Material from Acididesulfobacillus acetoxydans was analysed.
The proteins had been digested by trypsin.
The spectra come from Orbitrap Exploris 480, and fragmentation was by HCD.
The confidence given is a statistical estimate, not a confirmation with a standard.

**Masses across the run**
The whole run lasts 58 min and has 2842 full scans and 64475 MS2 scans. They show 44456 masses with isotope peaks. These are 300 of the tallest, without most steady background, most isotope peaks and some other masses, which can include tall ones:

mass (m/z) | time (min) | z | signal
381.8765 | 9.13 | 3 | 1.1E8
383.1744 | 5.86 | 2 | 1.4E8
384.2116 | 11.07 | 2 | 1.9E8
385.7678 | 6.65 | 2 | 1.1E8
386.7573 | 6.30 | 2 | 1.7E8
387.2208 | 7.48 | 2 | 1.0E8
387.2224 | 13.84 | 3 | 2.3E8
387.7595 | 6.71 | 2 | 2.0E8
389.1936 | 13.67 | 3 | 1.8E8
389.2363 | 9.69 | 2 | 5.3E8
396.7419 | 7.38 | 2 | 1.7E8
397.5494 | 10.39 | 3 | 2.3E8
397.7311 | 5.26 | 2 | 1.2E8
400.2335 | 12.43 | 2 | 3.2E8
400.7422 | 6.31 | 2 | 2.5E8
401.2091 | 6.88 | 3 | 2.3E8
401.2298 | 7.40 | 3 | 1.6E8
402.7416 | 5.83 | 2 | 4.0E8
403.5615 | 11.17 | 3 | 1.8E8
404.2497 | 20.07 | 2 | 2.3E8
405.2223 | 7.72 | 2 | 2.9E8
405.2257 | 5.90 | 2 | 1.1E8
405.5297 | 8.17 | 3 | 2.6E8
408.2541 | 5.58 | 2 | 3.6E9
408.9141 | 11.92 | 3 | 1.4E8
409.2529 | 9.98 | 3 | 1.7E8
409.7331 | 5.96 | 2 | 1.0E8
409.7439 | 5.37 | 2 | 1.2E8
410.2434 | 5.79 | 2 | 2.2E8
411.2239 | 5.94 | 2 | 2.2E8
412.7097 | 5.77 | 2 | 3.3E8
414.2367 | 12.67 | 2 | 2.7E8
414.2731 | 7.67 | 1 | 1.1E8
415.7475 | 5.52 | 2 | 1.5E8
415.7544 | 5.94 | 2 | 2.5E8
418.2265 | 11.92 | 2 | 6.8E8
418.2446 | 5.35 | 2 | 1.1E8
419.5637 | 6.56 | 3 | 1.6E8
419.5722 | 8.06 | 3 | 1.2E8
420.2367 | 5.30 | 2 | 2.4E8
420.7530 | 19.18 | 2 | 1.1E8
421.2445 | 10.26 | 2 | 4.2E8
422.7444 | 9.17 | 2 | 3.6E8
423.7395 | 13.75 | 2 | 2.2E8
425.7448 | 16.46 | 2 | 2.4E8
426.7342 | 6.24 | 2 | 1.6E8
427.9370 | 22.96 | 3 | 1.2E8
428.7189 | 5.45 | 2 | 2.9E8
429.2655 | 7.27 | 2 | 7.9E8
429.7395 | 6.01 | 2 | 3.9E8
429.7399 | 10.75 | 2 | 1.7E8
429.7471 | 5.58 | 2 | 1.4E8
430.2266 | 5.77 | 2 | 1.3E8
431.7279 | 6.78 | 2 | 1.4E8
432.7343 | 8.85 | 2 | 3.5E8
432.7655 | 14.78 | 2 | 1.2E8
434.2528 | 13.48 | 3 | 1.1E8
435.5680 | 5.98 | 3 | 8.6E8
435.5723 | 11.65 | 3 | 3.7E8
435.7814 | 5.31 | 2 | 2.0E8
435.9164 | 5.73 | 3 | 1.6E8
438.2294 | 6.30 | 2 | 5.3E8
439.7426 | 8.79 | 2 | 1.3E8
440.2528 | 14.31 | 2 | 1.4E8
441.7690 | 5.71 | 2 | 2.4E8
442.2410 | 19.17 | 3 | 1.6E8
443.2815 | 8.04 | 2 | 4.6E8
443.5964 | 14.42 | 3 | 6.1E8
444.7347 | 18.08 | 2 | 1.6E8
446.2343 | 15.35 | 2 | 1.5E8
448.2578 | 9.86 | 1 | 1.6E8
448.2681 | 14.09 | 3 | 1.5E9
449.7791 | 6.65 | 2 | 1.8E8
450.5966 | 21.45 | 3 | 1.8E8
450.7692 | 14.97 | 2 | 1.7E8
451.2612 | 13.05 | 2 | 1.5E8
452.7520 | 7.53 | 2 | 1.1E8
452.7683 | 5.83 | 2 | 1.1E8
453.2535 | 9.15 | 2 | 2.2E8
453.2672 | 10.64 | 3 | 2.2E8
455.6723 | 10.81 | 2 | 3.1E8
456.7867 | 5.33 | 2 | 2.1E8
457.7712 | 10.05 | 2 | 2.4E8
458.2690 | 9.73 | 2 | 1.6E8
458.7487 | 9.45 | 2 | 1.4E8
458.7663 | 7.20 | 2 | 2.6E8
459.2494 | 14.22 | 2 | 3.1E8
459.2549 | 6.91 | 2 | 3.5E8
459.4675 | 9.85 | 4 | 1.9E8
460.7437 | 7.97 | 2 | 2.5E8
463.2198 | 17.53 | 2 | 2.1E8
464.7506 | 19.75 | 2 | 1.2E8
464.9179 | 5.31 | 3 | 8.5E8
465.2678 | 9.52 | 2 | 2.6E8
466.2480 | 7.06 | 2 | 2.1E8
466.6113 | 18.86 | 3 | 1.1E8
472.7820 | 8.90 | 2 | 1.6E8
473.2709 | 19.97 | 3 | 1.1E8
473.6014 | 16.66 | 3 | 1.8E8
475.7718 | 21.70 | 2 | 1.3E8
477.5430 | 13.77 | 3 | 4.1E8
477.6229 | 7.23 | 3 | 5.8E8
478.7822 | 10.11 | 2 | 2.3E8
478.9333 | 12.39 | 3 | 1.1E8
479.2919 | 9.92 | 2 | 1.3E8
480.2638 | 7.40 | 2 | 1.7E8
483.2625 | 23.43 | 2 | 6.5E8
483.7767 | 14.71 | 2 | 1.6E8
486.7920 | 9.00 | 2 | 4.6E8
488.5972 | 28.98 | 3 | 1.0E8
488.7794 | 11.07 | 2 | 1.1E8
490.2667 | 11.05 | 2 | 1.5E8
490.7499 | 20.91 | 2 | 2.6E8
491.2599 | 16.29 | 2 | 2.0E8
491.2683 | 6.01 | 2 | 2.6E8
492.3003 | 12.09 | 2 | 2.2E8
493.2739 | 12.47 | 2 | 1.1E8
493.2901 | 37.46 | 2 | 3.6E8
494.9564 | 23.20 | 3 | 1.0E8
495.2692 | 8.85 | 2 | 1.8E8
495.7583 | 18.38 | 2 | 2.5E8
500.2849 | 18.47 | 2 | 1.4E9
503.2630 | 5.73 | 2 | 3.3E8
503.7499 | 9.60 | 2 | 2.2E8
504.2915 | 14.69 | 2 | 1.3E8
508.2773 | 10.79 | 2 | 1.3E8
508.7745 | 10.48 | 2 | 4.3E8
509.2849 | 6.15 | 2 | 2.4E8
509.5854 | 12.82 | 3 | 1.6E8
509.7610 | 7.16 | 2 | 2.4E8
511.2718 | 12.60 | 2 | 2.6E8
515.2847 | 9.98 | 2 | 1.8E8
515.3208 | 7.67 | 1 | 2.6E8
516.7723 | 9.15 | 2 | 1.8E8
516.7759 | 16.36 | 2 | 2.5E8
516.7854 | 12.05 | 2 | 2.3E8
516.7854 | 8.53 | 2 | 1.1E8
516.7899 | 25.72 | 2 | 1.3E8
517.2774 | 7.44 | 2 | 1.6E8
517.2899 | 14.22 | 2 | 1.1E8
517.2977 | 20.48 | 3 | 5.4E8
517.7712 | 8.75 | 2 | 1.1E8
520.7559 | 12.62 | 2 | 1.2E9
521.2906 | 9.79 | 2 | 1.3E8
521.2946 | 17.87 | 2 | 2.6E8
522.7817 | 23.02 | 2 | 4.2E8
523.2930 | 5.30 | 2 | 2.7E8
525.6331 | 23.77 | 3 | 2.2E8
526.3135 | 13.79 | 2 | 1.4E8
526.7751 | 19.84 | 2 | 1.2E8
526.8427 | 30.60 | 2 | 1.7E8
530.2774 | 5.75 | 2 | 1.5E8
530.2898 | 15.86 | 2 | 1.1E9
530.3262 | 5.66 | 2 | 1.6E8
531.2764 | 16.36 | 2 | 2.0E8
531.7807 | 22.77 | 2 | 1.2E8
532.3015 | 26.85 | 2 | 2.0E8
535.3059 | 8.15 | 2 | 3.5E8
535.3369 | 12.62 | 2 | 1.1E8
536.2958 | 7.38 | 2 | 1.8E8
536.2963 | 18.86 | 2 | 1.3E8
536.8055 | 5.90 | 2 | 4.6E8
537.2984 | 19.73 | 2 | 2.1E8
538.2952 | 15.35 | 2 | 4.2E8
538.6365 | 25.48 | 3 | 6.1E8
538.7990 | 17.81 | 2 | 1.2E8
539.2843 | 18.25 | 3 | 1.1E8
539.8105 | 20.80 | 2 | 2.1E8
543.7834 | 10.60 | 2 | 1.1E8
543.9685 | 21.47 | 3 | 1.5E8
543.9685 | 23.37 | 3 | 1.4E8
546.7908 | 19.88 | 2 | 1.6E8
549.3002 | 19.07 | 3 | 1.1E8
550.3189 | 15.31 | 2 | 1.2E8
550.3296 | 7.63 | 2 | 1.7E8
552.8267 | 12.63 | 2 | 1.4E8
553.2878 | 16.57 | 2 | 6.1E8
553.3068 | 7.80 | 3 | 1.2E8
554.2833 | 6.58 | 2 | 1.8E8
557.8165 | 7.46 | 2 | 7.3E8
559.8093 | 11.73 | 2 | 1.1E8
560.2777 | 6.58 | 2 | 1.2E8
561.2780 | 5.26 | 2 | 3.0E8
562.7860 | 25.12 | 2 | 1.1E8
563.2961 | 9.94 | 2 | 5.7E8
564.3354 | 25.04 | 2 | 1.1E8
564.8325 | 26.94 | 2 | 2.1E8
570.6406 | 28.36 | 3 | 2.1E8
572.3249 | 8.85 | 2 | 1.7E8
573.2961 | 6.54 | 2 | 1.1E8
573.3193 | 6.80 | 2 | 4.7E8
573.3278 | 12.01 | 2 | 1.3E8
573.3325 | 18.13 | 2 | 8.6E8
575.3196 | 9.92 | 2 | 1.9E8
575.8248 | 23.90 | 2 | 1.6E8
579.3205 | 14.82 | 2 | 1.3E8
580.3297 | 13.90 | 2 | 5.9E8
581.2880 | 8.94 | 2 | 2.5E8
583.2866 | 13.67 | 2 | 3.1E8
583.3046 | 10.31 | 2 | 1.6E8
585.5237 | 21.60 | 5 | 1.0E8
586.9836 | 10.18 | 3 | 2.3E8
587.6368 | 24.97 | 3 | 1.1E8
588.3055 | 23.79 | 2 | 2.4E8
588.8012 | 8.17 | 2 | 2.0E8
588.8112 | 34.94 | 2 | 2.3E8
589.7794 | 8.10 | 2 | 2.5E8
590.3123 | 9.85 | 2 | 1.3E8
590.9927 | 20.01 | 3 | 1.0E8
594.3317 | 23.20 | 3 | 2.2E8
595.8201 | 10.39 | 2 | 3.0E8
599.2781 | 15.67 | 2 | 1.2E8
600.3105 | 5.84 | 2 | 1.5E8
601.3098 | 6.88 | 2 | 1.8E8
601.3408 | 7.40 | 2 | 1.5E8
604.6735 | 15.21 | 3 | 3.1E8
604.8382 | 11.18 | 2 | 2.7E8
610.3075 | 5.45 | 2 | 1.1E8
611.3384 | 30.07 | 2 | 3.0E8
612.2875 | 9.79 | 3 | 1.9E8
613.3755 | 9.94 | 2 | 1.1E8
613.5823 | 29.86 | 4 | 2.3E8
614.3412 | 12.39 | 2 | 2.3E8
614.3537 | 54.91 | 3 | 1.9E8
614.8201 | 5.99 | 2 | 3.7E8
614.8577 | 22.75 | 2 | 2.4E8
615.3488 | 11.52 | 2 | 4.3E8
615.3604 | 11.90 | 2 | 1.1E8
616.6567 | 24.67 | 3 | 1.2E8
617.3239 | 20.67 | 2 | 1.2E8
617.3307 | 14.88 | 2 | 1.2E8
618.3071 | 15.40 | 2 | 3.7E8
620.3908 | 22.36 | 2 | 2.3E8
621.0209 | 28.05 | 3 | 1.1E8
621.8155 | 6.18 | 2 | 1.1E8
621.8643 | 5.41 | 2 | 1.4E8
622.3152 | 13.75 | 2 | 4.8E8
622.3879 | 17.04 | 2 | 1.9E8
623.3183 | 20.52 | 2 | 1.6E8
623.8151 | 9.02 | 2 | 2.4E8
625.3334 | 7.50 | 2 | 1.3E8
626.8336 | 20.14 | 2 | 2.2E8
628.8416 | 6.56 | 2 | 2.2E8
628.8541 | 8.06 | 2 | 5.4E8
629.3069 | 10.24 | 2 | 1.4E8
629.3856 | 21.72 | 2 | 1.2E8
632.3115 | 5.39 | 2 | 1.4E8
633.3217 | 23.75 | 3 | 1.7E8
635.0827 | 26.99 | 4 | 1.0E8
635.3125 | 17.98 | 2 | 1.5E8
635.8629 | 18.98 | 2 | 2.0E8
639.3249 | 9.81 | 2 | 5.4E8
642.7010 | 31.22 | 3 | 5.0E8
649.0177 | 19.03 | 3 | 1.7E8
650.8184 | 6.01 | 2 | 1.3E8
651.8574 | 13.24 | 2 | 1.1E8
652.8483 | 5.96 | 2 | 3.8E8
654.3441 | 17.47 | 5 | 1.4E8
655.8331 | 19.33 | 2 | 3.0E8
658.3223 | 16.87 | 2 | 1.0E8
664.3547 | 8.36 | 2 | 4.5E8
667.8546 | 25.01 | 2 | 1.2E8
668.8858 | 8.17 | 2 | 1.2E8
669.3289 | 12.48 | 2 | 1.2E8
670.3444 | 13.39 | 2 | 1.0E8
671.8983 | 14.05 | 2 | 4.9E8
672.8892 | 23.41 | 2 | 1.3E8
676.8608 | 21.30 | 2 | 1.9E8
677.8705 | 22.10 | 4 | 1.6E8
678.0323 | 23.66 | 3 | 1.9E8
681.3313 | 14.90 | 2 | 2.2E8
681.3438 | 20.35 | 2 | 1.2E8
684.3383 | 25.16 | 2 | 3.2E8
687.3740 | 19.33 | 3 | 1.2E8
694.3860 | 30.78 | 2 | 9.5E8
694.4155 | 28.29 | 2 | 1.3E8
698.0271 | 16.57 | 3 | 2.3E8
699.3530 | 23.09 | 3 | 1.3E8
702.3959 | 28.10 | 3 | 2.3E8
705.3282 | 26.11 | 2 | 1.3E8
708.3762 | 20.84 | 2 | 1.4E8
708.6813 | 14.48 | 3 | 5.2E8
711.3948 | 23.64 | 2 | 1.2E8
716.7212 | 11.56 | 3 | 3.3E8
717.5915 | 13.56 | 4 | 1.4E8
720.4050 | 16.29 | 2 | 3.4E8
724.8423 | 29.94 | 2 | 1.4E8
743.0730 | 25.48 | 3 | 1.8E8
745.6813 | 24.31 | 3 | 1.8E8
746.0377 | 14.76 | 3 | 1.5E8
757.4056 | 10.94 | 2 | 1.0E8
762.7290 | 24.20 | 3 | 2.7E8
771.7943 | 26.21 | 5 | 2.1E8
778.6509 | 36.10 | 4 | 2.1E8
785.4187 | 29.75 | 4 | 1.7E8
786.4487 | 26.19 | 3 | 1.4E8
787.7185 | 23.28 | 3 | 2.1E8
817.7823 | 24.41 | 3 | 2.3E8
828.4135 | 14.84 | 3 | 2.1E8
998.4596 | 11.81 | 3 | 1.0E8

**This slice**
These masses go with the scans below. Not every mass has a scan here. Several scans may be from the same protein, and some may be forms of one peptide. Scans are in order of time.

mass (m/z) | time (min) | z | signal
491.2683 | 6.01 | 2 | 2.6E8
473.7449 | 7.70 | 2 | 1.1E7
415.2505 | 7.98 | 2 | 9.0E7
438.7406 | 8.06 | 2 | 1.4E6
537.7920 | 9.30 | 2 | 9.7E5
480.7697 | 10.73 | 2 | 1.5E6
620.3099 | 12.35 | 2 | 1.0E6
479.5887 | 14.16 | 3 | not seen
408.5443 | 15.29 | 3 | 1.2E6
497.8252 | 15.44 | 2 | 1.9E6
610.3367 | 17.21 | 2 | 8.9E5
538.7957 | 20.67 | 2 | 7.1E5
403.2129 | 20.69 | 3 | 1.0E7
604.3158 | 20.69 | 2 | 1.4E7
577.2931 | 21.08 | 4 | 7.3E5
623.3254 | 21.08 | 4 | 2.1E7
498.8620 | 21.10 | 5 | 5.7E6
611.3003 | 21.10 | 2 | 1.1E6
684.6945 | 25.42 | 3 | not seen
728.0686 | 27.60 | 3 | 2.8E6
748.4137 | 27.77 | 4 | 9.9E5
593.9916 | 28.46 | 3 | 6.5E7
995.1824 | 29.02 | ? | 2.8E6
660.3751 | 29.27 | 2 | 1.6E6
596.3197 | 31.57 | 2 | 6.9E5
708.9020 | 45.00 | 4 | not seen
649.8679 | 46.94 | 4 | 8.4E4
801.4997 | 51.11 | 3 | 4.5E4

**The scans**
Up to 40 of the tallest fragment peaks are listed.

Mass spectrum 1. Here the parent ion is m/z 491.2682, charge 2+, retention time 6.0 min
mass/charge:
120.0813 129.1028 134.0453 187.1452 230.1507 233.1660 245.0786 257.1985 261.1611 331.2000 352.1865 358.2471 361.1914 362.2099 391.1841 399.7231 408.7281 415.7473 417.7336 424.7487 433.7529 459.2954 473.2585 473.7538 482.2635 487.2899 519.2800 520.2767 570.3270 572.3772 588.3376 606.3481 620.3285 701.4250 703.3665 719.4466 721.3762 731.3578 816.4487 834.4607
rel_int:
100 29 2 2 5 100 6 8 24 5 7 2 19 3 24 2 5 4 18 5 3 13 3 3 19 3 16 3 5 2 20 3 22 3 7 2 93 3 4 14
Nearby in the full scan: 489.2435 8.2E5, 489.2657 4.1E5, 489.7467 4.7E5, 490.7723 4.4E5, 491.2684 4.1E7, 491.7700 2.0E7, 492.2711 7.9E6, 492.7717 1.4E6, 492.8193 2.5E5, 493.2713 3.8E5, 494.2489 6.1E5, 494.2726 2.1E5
Best hit: FLTTKKED (very high)
From: Small ribosomal subunit protein bS6 (rpsF, A0A8S0X354)
Fragment annotation:
m/z 134.05: y1 +D
m/z 391.18: y3 +KE
m/z 519.28: y4 +K
m/z 620.33: y5 +T
m/z 721.38: y6 +T
m/z 361.19: y6^2
m/z 834.46: y7 +L
m/z 417.73: y7^2
m/z 261.16: b2 +FL
m/z 362.21: b3 +T
m/z 719.45: b6 +TKK
m/z 424.75: b7^2 +E
m/z 245.08: y2-H2O
m/z 703.37: y6-H2O
m/z 352.19: y6-H2O^2
m/z 816.45: y7-H2O
m/z 408.73: y7-H2O^2
m/z 415.75: b7-H2O^2
m/z 233.17: a2
m/z 482.26: precursor-H2O^2
m/z 230.15: int(TK)
m/z 257.20: int(KK)
m/z 331.20: int(TTK)
m/z 358.25: int(TKK)
m/z 459.30: int(TTKK)
m/z 487.29: int(TKKE)
m/z 120.08: immonium F

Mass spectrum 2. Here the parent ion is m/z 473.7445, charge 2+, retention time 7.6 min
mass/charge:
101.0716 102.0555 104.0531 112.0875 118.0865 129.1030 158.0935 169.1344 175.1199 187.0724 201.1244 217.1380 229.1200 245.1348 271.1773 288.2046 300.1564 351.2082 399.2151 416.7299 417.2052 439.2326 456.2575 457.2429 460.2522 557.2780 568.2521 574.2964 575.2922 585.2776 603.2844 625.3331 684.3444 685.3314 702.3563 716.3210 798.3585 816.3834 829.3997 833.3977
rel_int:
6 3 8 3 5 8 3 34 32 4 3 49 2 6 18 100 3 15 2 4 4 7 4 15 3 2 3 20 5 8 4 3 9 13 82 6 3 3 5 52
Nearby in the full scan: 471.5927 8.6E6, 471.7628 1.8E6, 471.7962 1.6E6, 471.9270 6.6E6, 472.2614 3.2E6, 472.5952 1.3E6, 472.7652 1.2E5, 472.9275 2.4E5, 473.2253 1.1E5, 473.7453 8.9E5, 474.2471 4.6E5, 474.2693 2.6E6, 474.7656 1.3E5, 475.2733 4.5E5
Best hit: IMQNRGEV (very high)
From: 4Fe-4S ferredoxin-type, iron-sulphur binding domain protein (DEACI_0470, A0A8S0WVT0)
Fragment annotation:
m/z 118.09: y1 +V
m/z 460.25: y4 +RGE
m/z 574.30: y5 +N
m/z 702.36: y6 +Q
m/z 833.40: y7 +M
m/z 417.21: y7^2
m/z 245.13: b2 +IM
m/z 829.40: b7
m/z 229.12: y2-H2O
m/z 557.28: y5-NH3
m/z 684.34: y6-H2O
m/z 685.33: y6-NH3
m/z 625.33: b5-H2O
m/z 217.14: a2
m/z 187.07: int(GE)
m/z 101.07: immonium Q
m/z 102.06: immonium E
m/z 104.05: immonium M
m/z 112.09: immonium R-NH3

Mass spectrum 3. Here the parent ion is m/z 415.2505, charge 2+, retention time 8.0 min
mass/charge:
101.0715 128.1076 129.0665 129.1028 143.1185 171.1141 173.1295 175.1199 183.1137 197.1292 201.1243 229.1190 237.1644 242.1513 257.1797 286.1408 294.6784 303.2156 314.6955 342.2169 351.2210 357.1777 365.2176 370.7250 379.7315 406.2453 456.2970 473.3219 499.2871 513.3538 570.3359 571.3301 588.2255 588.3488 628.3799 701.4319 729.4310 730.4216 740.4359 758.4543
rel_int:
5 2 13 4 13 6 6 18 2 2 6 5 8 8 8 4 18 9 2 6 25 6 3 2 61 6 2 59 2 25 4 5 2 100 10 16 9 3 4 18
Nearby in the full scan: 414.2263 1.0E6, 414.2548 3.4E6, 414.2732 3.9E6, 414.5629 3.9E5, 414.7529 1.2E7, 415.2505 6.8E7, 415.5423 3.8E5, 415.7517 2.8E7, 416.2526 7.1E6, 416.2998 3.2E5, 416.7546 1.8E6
Best hit: AGLDGIKR (very high)
From: Glutamine synthetase (DEACI_1897, A0A8S0VWU5)
Fragment annotation:
m/z 175.12: y1 +R
m/z 303.22: y2 +K
m/z 473.32: y4 +GI
m/z 237.16: y4^2
m/z 588.35: y5 +D
m/z 294.68: y5^2
m/z 701.43: y6 +L
m/z 351.22: y6^2
m/z 758.45: y7 +G
m/z 379.73: y7^2
m/z 129.07: b2 +AG
m/z 242.15: b3 +L
m/z 357.18: b4 +D
m/z 456.30: y4-NH3
m/z 570.34: y5-H2O
m/z 342.22: y6-H2O^2
m/z 370.73: y7-H2O^2
m/z 101.07: a2
m/z 406.25: precursor-H2O^2
m/z 143.12: int(GL-CO)
m/z 171.11: int(GL)
m/z 201.12: int(LD-CO)
m/z 229.12: int(LD)
m/z 286.14: int(GLD)

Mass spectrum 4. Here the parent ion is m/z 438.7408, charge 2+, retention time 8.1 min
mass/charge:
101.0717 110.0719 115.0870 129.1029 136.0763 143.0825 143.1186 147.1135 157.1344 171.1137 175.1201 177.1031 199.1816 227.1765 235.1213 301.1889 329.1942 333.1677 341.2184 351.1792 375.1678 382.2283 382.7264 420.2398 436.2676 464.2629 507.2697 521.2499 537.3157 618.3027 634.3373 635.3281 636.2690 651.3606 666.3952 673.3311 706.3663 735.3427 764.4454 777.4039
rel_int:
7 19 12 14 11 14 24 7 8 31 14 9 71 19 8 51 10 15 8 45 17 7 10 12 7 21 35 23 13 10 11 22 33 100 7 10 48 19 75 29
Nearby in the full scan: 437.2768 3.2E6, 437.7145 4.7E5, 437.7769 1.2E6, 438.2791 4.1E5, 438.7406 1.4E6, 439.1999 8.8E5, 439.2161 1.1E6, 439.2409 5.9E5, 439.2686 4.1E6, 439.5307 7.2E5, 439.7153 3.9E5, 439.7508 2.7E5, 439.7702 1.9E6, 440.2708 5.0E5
Best hit: VAAQGFQR (very high)
From: Cyanophycin synthetase (DEACI_0520, A0A8S0XAI5)
Fragment annotation:
m/z 175.12: y1 +R
m/z 507.27: y4 +GFQ
m/z 635.33: y5 +Q
m/z 706.37: y6 +A
m/z 777.40: y7 +A
m/z 171.11: b2 +VA
m/z 618.30: y5-NH3
m/z 143.12: a2
m/z 101.07: immonium Q
Likely co-fragmented peptide: ILNVHPGK (2+), giving y1 147.11, b2 227.18, y3 301.19, b3 341.22, y5 537.32, y6 651.36, y7 764.45

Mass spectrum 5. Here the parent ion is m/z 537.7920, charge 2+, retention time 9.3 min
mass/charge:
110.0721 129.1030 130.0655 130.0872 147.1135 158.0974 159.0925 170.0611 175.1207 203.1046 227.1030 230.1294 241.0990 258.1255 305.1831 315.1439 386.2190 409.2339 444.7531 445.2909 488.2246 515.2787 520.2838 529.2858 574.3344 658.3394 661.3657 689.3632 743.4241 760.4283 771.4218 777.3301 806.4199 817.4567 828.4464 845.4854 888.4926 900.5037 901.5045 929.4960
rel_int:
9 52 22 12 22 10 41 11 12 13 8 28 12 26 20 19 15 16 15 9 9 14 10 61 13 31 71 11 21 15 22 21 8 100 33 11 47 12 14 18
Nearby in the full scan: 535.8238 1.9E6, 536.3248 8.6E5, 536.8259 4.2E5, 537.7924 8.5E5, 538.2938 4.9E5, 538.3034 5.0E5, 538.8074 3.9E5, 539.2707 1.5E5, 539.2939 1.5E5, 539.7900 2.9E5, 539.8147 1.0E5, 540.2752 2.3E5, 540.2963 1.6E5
Best hit: WAGVSEAARK (very high)
From: Uncharacterized protein (DEACI_0348, A0A8S0WVM9)
Fragment annotation:
m/z 147.11: y1 +K
m/z 445.29: y4 +AAR
m/z 574.33: y5 +E
m/z 661.37: y6 +S
m/z 760.43: y7 +V
m/z 817.46: y8 +G
m/z 409.23: y8^2
m/z 888.49: y9 +A
m/z 444.75: y9^2
m/z 258.13: b2 +WA
m/z 315.14: b3 +G
m/z 129.10: y1-H2O
m/z 130.09: y1-NH3
m/z 230.13: a2
m/z 159.09: immonium W

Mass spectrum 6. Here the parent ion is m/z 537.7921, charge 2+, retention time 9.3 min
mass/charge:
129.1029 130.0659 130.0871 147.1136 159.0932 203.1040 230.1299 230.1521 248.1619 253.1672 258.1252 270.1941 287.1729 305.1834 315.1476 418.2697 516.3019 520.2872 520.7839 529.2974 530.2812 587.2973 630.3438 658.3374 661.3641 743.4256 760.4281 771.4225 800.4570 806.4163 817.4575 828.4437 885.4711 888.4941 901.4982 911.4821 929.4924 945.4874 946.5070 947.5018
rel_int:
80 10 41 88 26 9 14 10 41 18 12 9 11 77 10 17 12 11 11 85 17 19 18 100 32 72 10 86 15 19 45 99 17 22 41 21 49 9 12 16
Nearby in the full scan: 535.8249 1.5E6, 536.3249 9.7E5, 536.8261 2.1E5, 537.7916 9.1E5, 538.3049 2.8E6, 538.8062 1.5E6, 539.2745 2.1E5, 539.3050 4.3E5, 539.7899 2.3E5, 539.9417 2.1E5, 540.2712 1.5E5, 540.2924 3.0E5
Same precursor as scan 5 and at about the same time. Shared peaks include that scan's b2, b3, y1, y6, y7, y8 and y9.
Best hit: WAGVSEAARK (very high)
From: Uncharacterized protein (DEACI_0348, A0A8S0WVM9)
Fragment annotation:
m/z 147.11: y1 +K
m/z 661.36: y6
m/z 760.43: y7 +V
m/z 817.46: y8 +G
m/z 888.49: y9 +A
m/z 258.13: b2 +WA
m/z 315.15: b3 +G
m/z 129.10: y1-H2O
m/z 130.09: y1-NH3
m/z 230.13: a2
m/z 159.09: immonium W

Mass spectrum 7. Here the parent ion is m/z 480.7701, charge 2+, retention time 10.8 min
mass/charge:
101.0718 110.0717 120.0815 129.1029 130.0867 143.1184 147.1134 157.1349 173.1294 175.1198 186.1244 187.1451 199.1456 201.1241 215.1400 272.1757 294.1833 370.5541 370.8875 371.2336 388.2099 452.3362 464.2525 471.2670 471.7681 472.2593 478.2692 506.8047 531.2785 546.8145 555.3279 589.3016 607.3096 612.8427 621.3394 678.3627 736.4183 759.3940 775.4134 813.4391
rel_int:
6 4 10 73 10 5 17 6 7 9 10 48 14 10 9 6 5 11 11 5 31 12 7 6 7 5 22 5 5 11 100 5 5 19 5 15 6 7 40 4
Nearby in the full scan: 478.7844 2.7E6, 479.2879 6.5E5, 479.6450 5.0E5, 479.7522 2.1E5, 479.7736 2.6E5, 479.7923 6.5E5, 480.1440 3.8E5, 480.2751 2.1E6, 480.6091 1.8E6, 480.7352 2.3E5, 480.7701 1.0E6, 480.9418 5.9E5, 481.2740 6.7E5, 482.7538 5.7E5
Best hit: GKPGGFLER (high)
From: Cyanophycin synthetase (DEACI_0520, A0A8S0XAI5)
Fragment annotation:
m/z 175.12: y1 +R
m/z 621.34: y5
m/z 678.36: y6 +G
m/z 775.41: y7 +P
m/z 388.21: y7^2
m/z 186.12: b2 +GK
m/z 471.77: precursor-H2O^2
m/z 472.26: precursor-NH3^2
m/z 120.08: immonium F

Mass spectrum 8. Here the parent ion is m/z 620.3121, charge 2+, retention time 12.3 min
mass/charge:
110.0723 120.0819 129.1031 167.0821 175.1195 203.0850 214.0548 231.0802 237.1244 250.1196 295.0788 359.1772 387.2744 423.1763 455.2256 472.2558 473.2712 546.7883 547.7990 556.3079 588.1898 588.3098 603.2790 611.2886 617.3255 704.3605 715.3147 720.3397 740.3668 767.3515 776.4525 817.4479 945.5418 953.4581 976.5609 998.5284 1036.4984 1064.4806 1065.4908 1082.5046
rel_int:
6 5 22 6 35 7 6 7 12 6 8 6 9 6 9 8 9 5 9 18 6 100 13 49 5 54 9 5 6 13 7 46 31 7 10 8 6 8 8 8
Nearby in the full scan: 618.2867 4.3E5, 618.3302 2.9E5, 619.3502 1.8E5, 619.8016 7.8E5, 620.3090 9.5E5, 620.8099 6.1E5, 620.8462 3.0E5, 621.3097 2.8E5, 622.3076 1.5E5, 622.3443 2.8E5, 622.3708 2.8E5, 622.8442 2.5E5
Best hit: M(ox)M(ox)KISDDVLR (very high)
From: Small ribosomal subunit protein bS6 (rpsF, A0A8S0X354)
Fragment annotation:
m/z 175.12: y1 +R
m/z 387.27: y3 +VL
m/z 617.33: y5 +DD
m/z 704.36: y6 +S
m/z 817.45: y7 +I
m/z 945.54: y8 +K
m/z 473.27: y8^2
m/z 546.79: y9^2 +M(ox)
m/z 295.08: b2 +M(ox)M(ox)
m/z 423.18: b3 +K
m/z 1065.49: b9
m/z 231.08: b2-CH4SO
m/z 359.18: b3-CH4SO
m/z 588.31: precursor-CH4SO^2

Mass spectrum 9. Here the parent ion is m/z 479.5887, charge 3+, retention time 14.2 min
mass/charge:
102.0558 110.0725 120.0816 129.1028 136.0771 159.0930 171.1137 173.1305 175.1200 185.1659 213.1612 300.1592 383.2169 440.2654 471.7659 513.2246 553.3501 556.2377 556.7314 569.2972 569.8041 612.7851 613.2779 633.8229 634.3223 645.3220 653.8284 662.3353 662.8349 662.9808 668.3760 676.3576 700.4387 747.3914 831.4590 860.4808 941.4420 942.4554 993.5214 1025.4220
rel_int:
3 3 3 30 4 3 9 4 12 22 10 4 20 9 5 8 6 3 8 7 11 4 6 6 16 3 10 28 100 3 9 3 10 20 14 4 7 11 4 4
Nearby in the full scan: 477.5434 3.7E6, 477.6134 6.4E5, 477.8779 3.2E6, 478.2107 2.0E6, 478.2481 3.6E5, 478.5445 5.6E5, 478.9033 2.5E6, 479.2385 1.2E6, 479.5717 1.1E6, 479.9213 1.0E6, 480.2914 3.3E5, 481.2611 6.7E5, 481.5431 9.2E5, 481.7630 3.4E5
Best hit: IGEIWRSPDHAR (high)
From: Acylase ACY 1 (DEACI_1130, A0A8S0XVS0)
Fragment annotation:
m/z 175.12: y1 +R
m/z 383.22: y3 +HA
m/z 569.30: y9^2
m/z 633.82: y10^2 +E
m/z 662.34: y11^2 +G
m/z 171.11: b2 +IG
m/z 300.16: b3 +E
m/z 102.06: immonium E
m/z 110.07: immonium H
m/z 159.09: immonium W

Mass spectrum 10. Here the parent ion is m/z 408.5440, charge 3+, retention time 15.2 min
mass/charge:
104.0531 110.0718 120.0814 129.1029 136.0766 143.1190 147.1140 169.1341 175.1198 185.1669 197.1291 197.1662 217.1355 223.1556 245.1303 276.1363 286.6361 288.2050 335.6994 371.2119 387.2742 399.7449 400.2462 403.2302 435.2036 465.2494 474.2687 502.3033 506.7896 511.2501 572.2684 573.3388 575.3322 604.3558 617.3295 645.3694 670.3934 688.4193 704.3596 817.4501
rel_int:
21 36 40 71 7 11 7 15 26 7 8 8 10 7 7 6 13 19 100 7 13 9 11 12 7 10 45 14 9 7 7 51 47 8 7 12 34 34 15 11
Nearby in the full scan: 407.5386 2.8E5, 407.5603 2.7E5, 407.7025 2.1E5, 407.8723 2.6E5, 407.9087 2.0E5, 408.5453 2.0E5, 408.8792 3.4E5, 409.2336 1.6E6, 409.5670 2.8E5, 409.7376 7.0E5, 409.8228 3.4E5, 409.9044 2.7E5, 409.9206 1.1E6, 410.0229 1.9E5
Against scan 8, the neutral mass is about 16.00 Da lighter. Recurring here: scan 8's y1, y3, y5, y6 and y7.
Best hit: MM(ox)KISDDVLR (low); alternatively M(ox)MKISDDVLR (low)
Localization is not certain.
From: Small ribosomal subunit protein bS6 (rpsF, A0A8S0X354)
Fragment annotation under the best match:
m/z 175.12: y1 +R
m/z 288.21: y2 +L
m/z 387.27: y3 +V
m/z 502.30: y4 +D
m/z 617.33: y5 +D
m/z 704.36: y6 +S
m/z 817.45: y7 +I
m/z 104.05: immonium M

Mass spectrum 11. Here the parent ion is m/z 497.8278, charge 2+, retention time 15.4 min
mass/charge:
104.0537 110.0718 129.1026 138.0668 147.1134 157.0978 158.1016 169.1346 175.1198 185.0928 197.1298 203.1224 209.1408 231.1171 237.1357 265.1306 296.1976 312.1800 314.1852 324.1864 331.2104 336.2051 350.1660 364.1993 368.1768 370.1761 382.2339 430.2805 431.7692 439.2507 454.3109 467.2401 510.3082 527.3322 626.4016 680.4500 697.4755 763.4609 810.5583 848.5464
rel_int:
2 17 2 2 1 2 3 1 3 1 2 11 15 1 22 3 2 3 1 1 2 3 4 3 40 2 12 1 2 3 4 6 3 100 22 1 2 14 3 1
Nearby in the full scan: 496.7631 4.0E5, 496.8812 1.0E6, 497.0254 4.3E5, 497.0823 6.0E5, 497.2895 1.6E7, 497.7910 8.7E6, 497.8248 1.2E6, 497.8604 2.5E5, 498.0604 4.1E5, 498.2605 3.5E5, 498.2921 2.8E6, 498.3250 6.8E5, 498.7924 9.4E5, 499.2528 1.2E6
Best hit: SPLIRIPAK (high)
From: Glutamine synthetase (DEACI_1897, A0A8S0VWU5)
Fragment annotation:
m/z 147.11: y1 +K
m/z 697.48: y6
m/z 810.56: y7 +L
m/z 454.31: y8^2 +P
m/z 185.09: b2 +SP
m/z 680.45: b6
m/z 848.55: b8 +PA
m/z 129.10: y1-H2O
m/z 157.10: a2
Likely co-fragmented peptide: MVHVPVVGR (2+), giving y1 175.12, b2 231.12, y3 331.21, b3 368.18, y4 430.28, y5 527.33, y6 626.40, y7 763.46

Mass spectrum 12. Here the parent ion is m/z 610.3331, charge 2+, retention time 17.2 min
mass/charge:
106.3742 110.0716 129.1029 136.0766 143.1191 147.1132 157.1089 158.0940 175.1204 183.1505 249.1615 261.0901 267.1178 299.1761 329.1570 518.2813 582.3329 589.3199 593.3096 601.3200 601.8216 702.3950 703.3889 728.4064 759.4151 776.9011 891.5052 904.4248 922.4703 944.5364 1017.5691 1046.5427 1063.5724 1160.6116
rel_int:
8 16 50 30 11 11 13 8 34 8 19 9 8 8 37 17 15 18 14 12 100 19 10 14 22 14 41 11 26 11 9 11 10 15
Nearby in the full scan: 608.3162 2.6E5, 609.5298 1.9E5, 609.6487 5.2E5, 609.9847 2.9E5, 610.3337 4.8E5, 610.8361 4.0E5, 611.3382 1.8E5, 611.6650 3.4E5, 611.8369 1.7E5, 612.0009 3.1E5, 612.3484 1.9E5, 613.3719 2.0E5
Best hit: RGDFLLGQGTR (very high)
From: Molybdopterin molybdenumtransferase (DEACI_0233, A0A8S0X148)
Fragment annotation:
m/z 175.12: y1 +R
m/z 891.51: y8
m/z 329.16: b3 +RGD
m/z 702.40: b6 +FLL
m/z 759.42: b7 +G
m/z 157.11: y1-H2O
m/z 158.09: y1-NH3
m/z 1046.54: y10-NH3
m/z 601.32: precursor-H2O^2
m/z 601.82: precursor-NH3^2

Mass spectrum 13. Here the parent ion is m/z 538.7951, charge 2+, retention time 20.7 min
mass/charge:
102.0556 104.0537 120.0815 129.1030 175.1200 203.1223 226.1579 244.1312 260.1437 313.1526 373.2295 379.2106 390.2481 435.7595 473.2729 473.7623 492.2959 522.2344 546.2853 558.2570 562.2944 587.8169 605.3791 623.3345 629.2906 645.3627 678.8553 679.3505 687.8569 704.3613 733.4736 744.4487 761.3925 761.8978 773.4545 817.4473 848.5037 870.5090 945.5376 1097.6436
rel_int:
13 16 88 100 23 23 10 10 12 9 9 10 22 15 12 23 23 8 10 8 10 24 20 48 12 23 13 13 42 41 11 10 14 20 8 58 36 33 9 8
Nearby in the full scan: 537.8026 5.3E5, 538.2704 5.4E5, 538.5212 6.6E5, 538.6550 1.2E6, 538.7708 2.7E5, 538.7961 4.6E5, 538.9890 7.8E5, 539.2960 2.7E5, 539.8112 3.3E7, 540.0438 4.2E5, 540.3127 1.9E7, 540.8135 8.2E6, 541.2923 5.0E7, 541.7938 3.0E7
Against scan 8, the neutral mass is about 163.03 Da lighter. The peaks in common include that scan's y1, y6, y7, y8 and y8^2. Shifted by that mass: scan 8's b3 to 260.14 (b2 here).
Best hit: MKISDDVLR (very high)
From: Small ribosomal subunit protein bS6 (rpsF, A0A8S0X354)
Fragment annotation:
m/z 175.12: y1 +R
m/z 704.36: y6
m/z 817.45: y7 +I
m/z 945.54: y8 +K
m/z 473.27: y8^2
m/z 260.14: b2 +MK
m/z 373.23: b3 +I
m/z 558.26: b5-NH3
m/z 104.05: immonium M

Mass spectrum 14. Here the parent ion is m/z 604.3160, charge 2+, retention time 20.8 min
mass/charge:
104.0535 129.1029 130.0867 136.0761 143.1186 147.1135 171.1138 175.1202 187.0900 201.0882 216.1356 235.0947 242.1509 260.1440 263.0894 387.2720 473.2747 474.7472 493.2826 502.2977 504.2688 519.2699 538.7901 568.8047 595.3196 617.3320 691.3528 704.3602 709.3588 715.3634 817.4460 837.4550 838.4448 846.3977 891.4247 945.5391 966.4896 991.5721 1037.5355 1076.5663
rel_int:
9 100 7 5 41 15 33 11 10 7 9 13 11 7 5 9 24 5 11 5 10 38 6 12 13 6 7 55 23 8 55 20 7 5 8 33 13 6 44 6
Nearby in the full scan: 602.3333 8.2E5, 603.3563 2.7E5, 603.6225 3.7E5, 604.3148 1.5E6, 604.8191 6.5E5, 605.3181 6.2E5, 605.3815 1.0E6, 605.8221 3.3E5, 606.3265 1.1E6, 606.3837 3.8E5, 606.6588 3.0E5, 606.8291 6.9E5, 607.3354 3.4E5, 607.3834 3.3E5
Relative to scan 8, this peptide measures about 31.99 Da lighter. Shared peaks include that scan's y1, y3, y5, y6, y7, y8 and y8^2. Shifted by that mass: scan 8's b2 to 263.09.
Best hit: MMKISDDVLR (very high)
From: Small ribosomal subunit protein bS6 (rpsF, A0A8S0X354)
Fragment annotation:
m/z 175.12: y1 +R
m/z 387.27: y3 +VL
m/z 502.30: y4 +D
m/z 617.33: y5 +D
m/z 704.36: y6 +S
m/z 817.45: y7 +I
m/z 945.54: y8 +K
m/z 473.27: y8^2
m/z 1076.57: y9 +M
m/z 538.79: y9^2
m/z 263.09: b2 +MM
m/z 504.27: b4 +KI
m/z 235.09: a2
m/z 104.05: immonium M

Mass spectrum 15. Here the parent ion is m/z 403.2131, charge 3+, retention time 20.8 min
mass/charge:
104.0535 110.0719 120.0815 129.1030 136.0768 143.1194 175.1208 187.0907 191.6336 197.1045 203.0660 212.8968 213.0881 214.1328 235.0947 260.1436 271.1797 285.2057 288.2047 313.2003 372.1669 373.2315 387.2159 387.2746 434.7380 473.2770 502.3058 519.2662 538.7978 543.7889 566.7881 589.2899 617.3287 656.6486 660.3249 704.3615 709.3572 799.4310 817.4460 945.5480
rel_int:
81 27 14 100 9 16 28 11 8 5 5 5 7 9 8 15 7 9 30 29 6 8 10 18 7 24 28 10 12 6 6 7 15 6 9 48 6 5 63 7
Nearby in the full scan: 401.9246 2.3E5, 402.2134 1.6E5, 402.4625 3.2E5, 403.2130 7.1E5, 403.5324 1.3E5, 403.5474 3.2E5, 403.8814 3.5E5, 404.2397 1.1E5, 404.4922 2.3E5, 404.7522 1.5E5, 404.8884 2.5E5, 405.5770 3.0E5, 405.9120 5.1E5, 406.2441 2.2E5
The same neutral mass as scan 14, in a different charge state and at about the same time. Recurring here: that scan's y3, y4, y5, y6, y7, y8, y8^2 and y9^2.
Best hit: MMKISDDVLR (very high)
From: Small ribosomal subunit protein bS6 (rpsF, A0A8S0X354)
Fragment annotation:
m/z 175.12: y1 +R
m/z 288.20: y2 +L
m/z 387.27: y3 +V
m/z 502.31: y4 +D
m/z 617.33: y5 +D
m/z 704.36: y6 +S
m/z 817.45: y7 +I
m/z 945.55: y8 +K
m/z 473.28: y8^2
m/z 538.80: y9^2 +M
m/z 271.18: y2-NH3
m/z 799.43: y7-H2O
m/z 187.09: b3-H2O^2
m/z 235.09: a2
m/z 203.07: int(SD)
m/z 260.14: int(MK)
m/z 373.23: int(MKI)
m/z 104.05: immonium M

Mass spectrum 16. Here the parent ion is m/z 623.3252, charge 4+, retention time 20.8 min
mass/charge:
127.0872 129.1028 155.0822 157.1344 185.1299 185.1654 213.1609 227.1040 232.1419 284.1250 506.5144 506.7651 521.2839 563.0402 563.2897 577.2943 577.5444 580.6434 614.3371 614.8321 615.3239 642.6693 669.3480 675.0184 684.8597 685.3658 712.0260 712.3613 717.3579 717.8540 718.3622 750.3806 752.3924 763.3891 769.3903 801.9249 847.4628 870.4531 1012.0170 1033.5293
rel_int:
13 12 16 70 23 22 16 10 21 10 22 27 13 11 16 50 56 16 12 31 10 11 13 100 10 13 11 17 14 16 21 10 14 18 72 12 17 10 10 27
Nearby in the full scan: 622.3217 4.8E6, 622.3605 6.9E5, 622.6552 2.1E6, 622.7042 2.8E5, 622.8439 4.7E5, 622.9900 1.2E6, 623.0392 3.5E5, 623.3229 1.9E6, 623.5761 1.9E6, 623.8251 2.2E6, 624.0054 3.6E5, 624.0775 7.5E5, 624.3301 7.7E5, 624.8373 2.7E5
Best hit: ALGPEPWHVAYVEPSRRPTDGR (high)
From: Glycine--tRNA ligase alpha subunit (glyQ, A0A8S0WRR2)
Fragment annotation:
m/z 232.14: y2 +GR
m/z 521.28: y9^2
m/z 752.39: y13^2
m/z 801.92: y14^2 +V
m/z 870.45: y15^2 +H
m/z 580.64: y15^3
m/z 642.67: y16^3 +W
m/z 1012.02: y17^2 +P
m/z 675.02: y17^3
m/z 750.38: y19^3 +PE
m/z 563.04: y19^4
m/z 769.39: y20^3 +G
m/z 185.13: b2 +AL
m/z 577.29: y10-NH3^2
m/z 157.13: a2
m/z 127.09: int(GP-CO)
m/z 155.08: int(GP)
m/z 227.10: int(PE)
m/z 284.13: int(GPE)
m/z 563.29: y19^4 isotope

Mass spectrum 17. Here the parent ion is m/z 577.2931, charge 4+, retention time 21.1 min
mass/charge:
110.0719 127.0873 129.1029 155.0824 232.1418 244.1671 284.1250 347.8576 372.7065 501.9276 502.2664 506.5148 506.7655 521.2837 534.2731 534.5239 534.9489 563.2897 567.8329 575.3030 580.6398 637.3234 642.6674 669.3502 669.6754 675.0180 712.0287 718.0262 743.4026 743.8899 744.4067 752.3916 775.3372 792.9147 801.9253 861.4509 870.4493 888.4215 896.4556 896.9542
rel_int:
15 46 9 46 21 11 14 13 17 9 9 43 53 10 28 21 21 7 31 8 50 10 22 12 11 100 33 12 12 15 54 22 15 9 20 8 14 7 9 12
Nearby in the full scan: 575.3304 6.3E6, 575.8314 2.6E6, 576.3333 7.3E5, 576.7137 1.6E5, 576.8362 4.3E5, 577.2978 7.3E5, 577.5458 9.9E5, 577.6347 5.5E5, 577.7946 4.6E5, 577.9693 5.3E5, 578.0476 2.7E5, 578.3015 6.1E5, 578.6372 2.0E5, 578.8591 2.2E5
Compared with scan 16, this peptide measures about 184.13 Da lighter. Shared peaks include scan 16's y2, y9^2, y13^2, y14^2, y15^2, y15^3, y16^3 and y17^3.
Best hit: GPEPWHVAYVEPSRRPTDGR (high)
From: Glycine--tRNA ligase alpha subunit (glyQ, A0A8S0WRR2)
Fragment annotation:
m/z 232.14: y2 +GR
m/z 521.28: y9^2
m/z 347.86: y9^3
m/z 752.39: y13^2
m/z 501.93: y13^3
m/z 801.93: y14^2 +V
m/z 534.95: y14^3
m/z 870.45: y15^2 +H
m/z 580.64: y15^3
m/z 642.67: y16^3 +W
m/z 675.02: y17^3 +P
m/z 506.51: y17^4
m/z 718.03: y18^3 +E
m/z 155.08: b2 +GP
m/z 284.13: b3 +E
m/z 792.91: y14-H2O^2
m/z 861.45: y15-H2O^2
m/z 127.09: a2
m/z 110.07: immonium H
m/z 502.27: y13^3 isotope
m/z 506.77: y17^4 isotope

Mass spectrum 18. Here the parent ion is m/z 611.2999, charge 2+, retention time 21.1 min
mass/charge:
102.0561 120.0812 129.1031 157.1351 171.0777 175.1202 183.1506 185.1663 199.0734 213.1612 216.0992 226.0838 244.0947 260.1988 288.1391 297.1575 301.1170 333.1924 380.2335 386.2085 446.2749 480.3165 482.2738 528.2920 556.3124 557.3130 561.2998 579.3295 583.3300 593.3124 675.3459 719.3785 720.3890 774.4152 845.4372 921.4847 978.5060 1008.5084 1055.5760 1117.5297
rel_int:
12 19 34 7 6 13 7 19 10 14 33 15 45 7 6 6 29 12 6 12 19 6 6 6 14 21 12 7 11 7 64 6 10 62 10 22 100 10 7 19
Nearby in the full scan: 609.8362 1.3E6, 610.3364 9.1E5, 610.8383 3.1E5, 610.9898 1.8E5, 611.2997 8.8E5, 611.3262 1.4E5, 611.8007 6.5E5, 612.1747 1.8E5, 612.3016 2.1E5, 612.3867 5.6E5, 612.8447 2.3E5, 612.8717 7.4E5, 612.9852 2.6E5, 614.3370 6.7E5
Best hit: NEGFVNDLASR (very high)
From: 4Fe-4S ferredoxin-type, iron-sulphur binding domain protein (DEACI_0470, A0A8S0WVT0)
Fragment annotation:
m/z 175.12: y1 +R
m/z 333.19: y3 +AS
m/z 446.27: y4 +L
m/z 561.30: y5 +D
m/z 675.35: y6 +N
m/z 774.42: y7 +V
m/z 921.48: y8 +F
m/z 978.51: y9 +G
m/z 244.09: b2 +NE
m/z 301.12: b3 +G
m/z 226.08: b2-H2O
m/z 216.10: a2
m/z 102.06: immonium E
m/z 120.08: immonium F

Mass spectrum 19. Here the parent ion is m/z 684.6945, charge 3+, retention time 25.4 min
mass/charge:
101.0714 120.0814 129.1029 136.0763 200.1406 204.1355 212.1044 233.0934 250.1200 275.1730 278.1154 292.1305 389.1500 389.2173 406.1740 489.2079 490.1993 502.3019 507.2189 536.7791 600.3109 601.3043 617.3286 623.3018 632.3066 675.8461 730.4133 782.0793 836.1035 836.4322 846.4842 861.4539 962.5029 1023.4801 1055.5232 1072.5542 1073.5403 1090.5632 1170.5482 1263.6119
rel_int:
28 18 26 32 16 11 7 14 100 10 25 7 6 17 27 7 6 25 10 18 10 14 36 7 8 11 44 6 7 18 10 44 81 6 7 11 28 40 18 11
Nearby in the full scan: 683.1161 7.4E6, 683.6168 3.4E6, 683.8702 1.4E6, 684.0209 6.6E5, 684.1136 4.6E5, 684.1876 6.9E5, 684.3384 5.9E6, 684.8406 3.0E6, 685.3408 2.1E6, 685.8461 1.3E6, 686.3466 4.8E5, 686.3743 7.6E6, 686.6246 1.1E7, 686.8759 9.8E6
Best hit: GQIIWRNEDGVLAGAAEPR (low); alternatively MALGTPVGSFQWM(ox)KLQNK (very low)
The evidence is split between these peptides.
From: Acylase ACY 1 (DEACI_1130, A0A8S0XVS0), if the peptide is right
Fragment annotation under the best match:
m/z 600.31: y6
m/z 101.07: immonium Q
Likely co-fragmented peptide: NYQTMLDLNAGK (2+), giving y2 204.14, y3 275.17, b2 278.12, y4 389.22, b3 406.17, y5 502.30, b4 507.22, y6 617.33, y7 730.41, y8 861.45, y9 962.50, y10 1090.56

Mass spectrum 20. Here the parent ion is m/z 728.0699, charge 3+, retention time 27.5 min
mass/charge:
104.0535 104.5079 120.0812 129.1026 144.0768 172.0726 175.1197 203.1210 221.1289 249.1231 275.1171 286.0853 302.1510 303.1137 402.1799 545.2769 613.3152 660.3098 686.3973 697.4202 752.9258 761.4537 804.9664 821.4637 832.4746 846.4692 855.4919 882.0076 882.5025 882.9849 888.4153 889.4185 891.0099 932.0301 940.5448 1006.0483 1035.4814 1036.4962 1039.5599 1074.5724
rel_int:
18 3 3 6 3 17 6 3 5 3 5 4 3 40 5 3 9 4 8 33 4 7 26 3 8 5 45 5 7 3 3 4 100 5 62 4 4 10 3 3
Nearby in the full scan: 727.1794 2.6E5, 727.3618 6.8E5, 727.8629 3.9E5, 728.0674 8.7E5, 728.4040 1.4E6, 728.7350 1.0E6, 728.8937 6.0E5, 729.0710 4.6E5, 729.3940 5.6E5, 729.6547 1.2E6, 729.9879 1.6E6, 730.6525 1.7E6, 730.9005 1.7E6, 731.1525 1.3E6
Best hit: NGMVATSQPLAAQAGLEVLRR (high)
From: Acylase ACY 1 (DEACI_1130, A0A8S0XVS0)
Fragment annotation:
m/z 175.12: y1 +R
m/z 697.42: y13^2
m/z 761.45: y14^2 +Q
m/z 804.97: y15^2 +S
m/z 855.49: y16^2 +T
m/z 891.01: y17^2 +A
m/z 940.54: y18^2 +V
m/z 172.07: b2 +NG
m/z 303.11: b3 +M
m/z 402.18: b4 +V
m/z 882.01: y17-H2O^2
m/z 882.50: y17-NH3^2
m/z 932.03: y18-NH3^2
m/z 286.09: b3-NH3
m/z 144.08: a2
m/z 275.12: a3
m/z 104.05: immonium M

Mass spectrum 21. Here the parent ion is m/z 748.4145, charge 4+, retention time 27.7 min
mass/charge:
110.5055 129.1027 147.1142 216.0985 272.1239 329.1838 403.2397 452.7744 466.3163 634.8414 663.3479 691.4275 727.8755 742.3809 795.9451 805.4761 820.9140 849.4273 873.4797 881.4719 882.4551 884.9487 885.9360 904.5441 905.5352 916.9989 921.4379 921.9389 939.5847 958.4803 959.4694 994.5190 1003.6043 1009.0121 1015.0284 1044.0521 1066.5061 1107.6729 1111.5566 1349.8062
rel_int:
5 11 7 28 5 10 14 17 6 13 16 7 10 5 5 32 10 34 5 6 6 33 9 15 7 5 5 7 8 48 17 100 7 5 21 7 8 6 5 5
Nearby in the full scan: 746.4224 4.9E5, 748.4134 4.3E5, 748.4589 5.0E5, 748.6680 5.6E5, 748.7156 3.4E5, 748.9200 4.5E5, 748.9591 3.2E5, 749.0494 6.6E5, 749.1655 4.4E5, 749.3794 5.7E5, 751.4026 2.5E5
Best hit: RPVLPGANVVPEGDELKRGDFLLGQGTR (low)
From: Molybdopterin molybdenumtransferase (DEACI_0233, A0A8S0X148), if the peptide is right
Fragment annotation:
m/z 881.47: y16^2
m/z 994.52: y18^2 +PE
m/z 663.35: y18^3
m/z 1044.05: y19^2 +V
m/z 466.32: b4
m/z 691.43: b7 +PGA
m/z 805.48: b8 +N
m/z 403.24: b8^2
m/z 904.54: b9 +V
m/z 452.77: b9^2
m/z 1003.60: b10 +V

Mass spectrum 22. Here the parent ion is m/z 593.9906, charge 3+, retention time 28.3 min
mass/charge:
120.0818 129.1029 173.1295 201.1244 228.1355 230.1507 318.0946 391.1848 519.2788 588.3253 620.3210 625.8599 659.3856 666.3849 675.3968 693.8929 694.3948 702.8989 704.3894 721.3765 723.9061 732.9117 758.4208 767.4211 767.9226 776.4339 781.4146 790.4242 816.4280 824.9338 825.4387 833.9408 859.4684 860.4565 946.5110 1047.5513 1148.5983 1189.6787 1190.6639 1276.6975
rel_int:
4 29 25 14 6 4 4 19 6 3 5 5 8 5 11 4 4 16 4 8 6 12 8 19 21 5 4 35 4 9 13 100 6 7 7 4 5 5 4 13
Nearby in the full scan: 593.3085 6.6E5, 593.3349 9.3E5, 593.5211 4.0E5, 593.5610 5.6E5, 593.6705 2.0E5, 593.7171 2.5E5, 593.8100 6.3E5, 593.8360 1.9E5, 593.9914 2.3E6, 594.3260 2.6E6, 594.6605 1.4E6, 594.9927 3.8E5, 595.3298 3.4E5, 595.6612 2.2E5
Relative to scan 1, this peptide measures about 798.43 Da heavier. The peaks in common include that scan's y3, y4 and y6.
Best hit: ISDDVLRFLTTKKED (very high)
From: Small ribosomal subunit protein bS6 (rpsF, A0A8S0X354)
Fragment annotation:
m/z 391.18: y3 +KED
m/z 519.28: y4 +K
m/z 721.38: y6 +TT
m/z 625.86: y10^2
m/z 675.40: y11^2 +V
m/z 732.91: y12^2 +D
m/z 790.42: y13^2 +D
m/z 833.94: y14^2 +S
m/z 201.12: b2 +IS
m/z 946.51: b8
m/z 666.38: y11-H2O^2
m/z 723.91: y12-H2O^2
m/z 824.93: y14-H2O^2
m/z 173.13: a2
m/z 230.15: int(TK)
m/z 318.09: int(SDD)
m/z 120.08: immonium F
m/z 825.44: y14-H2O^2 isotope

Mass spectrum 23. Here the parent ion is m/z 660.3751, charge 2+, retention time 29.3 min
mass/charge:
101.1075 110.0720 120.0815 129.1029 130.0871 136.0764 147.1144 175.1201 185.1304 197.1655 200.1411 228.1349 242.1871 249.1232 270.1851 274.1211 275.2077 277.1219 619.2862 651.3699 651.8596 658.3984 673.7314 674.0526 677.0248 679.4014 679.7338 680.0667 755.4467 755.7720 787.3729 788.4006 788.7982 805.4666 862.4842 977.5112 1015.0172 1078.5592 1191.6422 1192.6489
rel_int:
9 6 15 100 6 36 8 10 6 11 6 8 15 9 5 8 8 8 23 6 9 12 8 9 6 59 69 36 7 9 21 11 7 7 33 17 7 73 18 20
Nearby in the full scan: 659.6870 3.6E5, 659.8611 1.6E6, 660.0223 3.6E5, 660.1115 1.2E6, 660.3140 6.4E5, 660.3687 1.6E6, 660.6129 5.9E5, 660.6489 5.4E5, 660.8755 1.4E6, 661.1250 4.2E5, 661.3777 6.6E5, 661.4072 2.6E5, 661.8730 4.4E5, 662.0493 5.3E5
Best hit: KITDGFAEILGR (very high)
From: Asp23 family (DEACI_0845, A0A8S0XCQ5)
Fragment annotation:
m/z 175.12: y1 +R
m/z 658.40: y6
m/z 805.47: y7 +F
m/z 862.48: y8 +G
m/z 977.51: y9 +D
m/z 1078.56: y10 +T
m/z 1191.64: y11 +I
m/z 242.19: b2 +KI
m/z 101.11: a1
m/z 651.37: precursor-H2O^2
m/z 651.86: precursor-NH3^2
m/z 120.08: immonium F
m/z 1192.65: y11 isotope

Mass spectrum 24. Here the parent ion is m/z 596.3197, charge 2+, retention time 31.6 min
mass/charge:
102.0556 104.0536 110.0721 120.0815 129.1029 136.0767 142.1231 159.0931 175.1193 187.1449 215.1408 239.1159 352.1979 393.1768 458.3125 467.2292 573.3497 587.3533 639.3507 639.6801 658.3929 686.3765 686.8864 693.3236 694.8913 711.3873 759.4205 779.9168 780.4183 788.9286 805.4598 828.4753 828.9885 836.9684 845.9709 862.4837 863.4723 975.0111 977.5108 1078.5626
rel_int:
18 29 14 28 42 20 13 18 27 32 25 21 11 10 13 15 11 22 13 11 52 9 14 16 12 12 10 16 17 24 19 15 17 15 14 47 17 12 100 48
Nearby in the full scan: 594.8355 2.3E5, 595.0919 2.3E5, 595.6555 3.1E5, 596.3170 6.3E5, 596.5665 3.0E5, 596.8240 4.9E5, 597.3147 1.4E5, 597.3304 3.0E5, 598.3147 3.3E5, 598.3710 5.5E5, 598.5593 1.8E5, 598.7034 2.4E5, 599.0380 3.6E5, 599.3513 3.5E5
Against scan 23, the neutral mass is about 128.11 Da lighter. The peaks in common include scan 23's y1, y6, y7, y8, y9 and y10.
Best hit: ITDGFAEILGR (high)
From: Asp23 family (DEACI_0845, A0A8S0XCQ5)
Fragment annotation:
m/z 175.12: y1 +R
m/z 458.31: y4 +ILG
m/z 587.35: y5 +E
m/z 658.39: y6 +A
m/z 805.46: y7 +F
m/z 862.48: y8 +G
m/z 977.51: y9 +D
m/z 1078.56: y10 +T
m/z 215.14: b2 +IT
m/z 187.14: a2
m/z 102.06: immonium E
m/z 120.08: immonium F

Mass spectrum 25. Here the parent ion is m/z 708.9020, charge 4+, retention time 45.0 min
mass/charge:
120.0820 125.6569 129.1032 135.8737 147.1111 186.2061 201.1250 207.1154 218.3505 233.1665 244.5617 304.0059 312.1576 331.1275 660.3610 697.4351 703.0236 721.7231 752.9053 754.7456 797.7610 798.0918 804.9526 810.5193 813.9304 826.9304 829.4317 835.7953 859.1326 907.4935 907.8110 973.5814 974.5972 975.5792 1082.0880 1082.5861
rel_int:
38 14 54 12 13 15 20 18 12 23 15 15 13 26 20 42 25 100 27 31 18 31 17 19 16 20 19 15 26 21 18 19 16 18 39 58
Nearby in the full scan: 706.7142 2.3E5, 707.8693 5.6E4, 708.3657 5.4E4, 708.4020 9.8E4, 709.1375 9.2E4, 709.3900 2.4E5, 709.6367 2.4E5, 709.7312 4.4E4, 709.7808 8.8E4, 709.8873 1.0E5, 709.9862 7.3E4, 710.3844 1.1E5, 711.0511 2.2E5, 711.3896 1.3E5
Best hit: no peptide assigned

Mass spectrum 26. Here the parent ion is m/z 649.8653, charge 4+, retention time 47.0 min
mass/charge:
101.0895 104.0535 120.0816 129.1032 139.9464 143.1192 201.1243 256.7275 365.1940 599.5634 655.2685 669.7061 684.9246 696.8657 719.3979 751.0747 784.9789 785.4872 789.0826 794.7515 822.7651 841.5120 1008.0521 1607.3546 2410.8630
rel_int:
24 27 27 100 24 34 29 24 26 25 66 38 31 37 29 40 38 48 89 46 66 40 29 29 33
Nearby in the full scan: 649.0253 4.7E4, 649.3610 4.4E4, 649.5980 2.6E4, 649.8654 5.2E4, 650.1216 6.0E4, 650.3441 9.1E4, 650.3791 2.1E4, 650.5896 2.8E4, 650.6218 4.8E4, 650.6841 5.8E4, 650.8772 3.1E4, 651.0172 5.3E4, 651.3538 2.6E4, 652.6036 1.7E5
Best hit: SPDPSGNPYLSLAVQLKAGLDGIKR (low)
From: Glutamine synthetase (DEACI_1897, A0A8S0VWU5), if the peptide is right
Fragment annotation:
m/z 684.92: y13^2
m/z 784.98: y15^2 +SL
m/z 841.51: y16^2 +L
m/z 655.27: b7
m/z 785.49: y15^2 isotope

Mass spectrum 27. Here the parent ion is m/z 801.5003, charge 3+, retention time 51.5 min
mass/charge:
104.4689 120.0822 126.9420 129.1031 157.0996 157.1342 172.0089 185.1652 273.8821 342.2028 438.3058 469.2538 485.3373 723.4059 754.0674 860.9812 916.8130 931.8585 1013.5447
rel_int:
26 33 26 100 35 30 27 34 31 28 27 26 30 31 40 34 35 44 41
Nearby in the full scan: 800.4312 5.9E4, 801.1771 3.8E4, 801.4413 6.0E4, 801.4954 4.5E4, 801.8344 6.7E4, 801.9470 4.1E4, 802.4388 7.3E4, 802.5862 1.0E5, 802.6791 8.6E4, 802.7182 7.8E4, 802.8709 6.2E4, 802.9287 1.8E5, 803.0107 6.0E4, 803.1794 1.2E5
Best hit: unidentified

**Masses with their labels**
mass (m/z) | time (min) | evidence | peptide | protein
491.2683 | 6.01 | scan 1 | FLTTKKED | rpsF
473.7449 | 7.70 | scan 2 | IMQNRGEV | 4Fe-4S ferredoxin-type, iron-sulphur binding domain protein (A0A8S0WVT0)
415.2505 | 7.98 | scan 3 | AGLDGIKR | Glutamine synthetase (A0A8S0VWU5)
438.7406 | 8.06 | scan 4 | VAAQGFQR | Cyanophycin synthetase (A0A8S0XAI5)
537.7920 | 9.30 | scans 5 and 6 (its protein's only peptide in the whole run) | WAGVSEAARK | Uncharacterized protein (A0A8S0WVM9) (rests on one peptide)
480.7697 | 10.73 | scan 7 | GKPGGFLER | Cyanophycin synthetase (A0A8S0XAI5)
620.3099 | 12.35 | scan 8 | M(ox)M(ox)KISDDVLR | rpsF
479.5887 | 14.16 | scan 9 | IGEIWRSPDHAR | Acylase ACY 1 (A0A8S0XVS0)
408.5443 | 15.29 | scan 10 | MM(ox)KISDDVLR (site uncertain) | rpsF
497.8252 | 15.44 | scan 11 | SPLIRIPAK | Glutamine synthetase (A0A8S0VWU5)
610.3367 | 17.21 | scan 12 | RGDFLLGQGTR | Molybdopterin molybdenumtransferase (A0A8S0X148)
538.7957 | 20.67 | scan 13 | MKISDDVLR | rpsF
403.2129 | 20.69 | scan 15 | MMKISDDVLR | rpsF
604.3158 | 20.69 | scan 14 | MMKISDDVLR | rpsF
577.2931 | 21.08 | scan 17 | GPEPWHVAYVEPSRRPTDGR | glyQ
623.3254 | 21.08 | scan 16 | ALGPEPWHVAYVEPSRRPTDGR | glyQ
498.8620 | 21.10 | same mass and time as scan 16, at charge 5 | ALGPEPWHVAYVEPSRRPTDGR | glyQ
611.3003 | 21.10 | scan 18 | NEGFVNDLASR | 4Fe-4S ferredoxin-type, iron-sulphur binding domain protein (A0A8S0WVT0)
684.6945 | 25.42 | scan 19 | GQIIWRNEDGVLAGAAEPR (uncertain) | Acylase ACY 1 (A0A8S0XVS0), if the peptide is right
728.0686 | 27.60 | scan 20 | NGMVATSQPLAAQAGLEVLRR | Acylase ACY 1 (A0A8S0XVS0)
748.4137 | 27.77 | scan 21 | RPVLPGANVVPEGDELKRGDFLLGQGTR (uncertain) | Molybdopterin molybdenumtransferase (A0A8S0X148), if the peptide is right
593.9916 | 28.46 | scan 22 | ISDDVLRFLTTKKED | rpsF
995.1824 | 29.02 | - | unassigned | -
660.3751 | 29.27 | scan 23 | KITDGFAEILGR | Asp23 family (A0A8S0XCQ5)
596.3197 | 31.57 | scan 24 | ITDGFAEILGR | Asp23 family (A0A8S0XCQ5)
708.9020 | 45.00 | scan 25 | unassigned | -
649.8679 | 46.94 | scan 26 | SPDPSGNPYLSLAVQLKAGLDGIKR (uncertain) | Glutamine synthetase (A0A8S0VWU5), if the peptide is right
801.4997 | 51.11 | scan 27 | unassigned | -

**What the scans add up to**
- Scans 1, 8, 10, 13, 14, 15 and 22: 4 peptides of Small ribosomal subunit protein bS6 (rpsF, A0A8S0X354). These scans cover residues 78-95 of its 95 residues.
- Scans 2 and 18: 2 peptides of 4Fe-4S ferredoxin-type, iron-sulphur binding domain protein (DEACI_0470, A0A8S0WVT0). These scans cover residues 12-22 and 193-200 of its 200 residues.
- Scans 3 and 11: 2 peptides of Glutamine synthetase (DEACI_1897, A0A8S0VWU5). These scans cover residues 314-322 and 350-357 of its 441 residues. Scan 26 may belong here too.
- Scans 4 and 7: 2 peptides of Cyanophycin synthetase (DEACI_0520, A0A8S0XAI5). These scans cover residues 60-68 and 782-789 of its 881 residues.
- Scans 9 and 20: 2 peptides of Acylase ACY 1 (DEACI_1130, A0A8S0XVS0). These scans cover residues 21-41 and 192-203 of its 535 residues. Scan 19 may belong here too.
- Scans 16 and 17: 2 peptides of Glycine--tRNA ligase alpha subunit (glyQ, A0A8S0WRR2). These scans cover residues 87-108 of its 343 residues.
- Scans 23 and 24: 2 peptides of Asp23 family (DEACI_0845, A0A8S0XCQ5). These scans cover residues 40-51 of its 118 residues.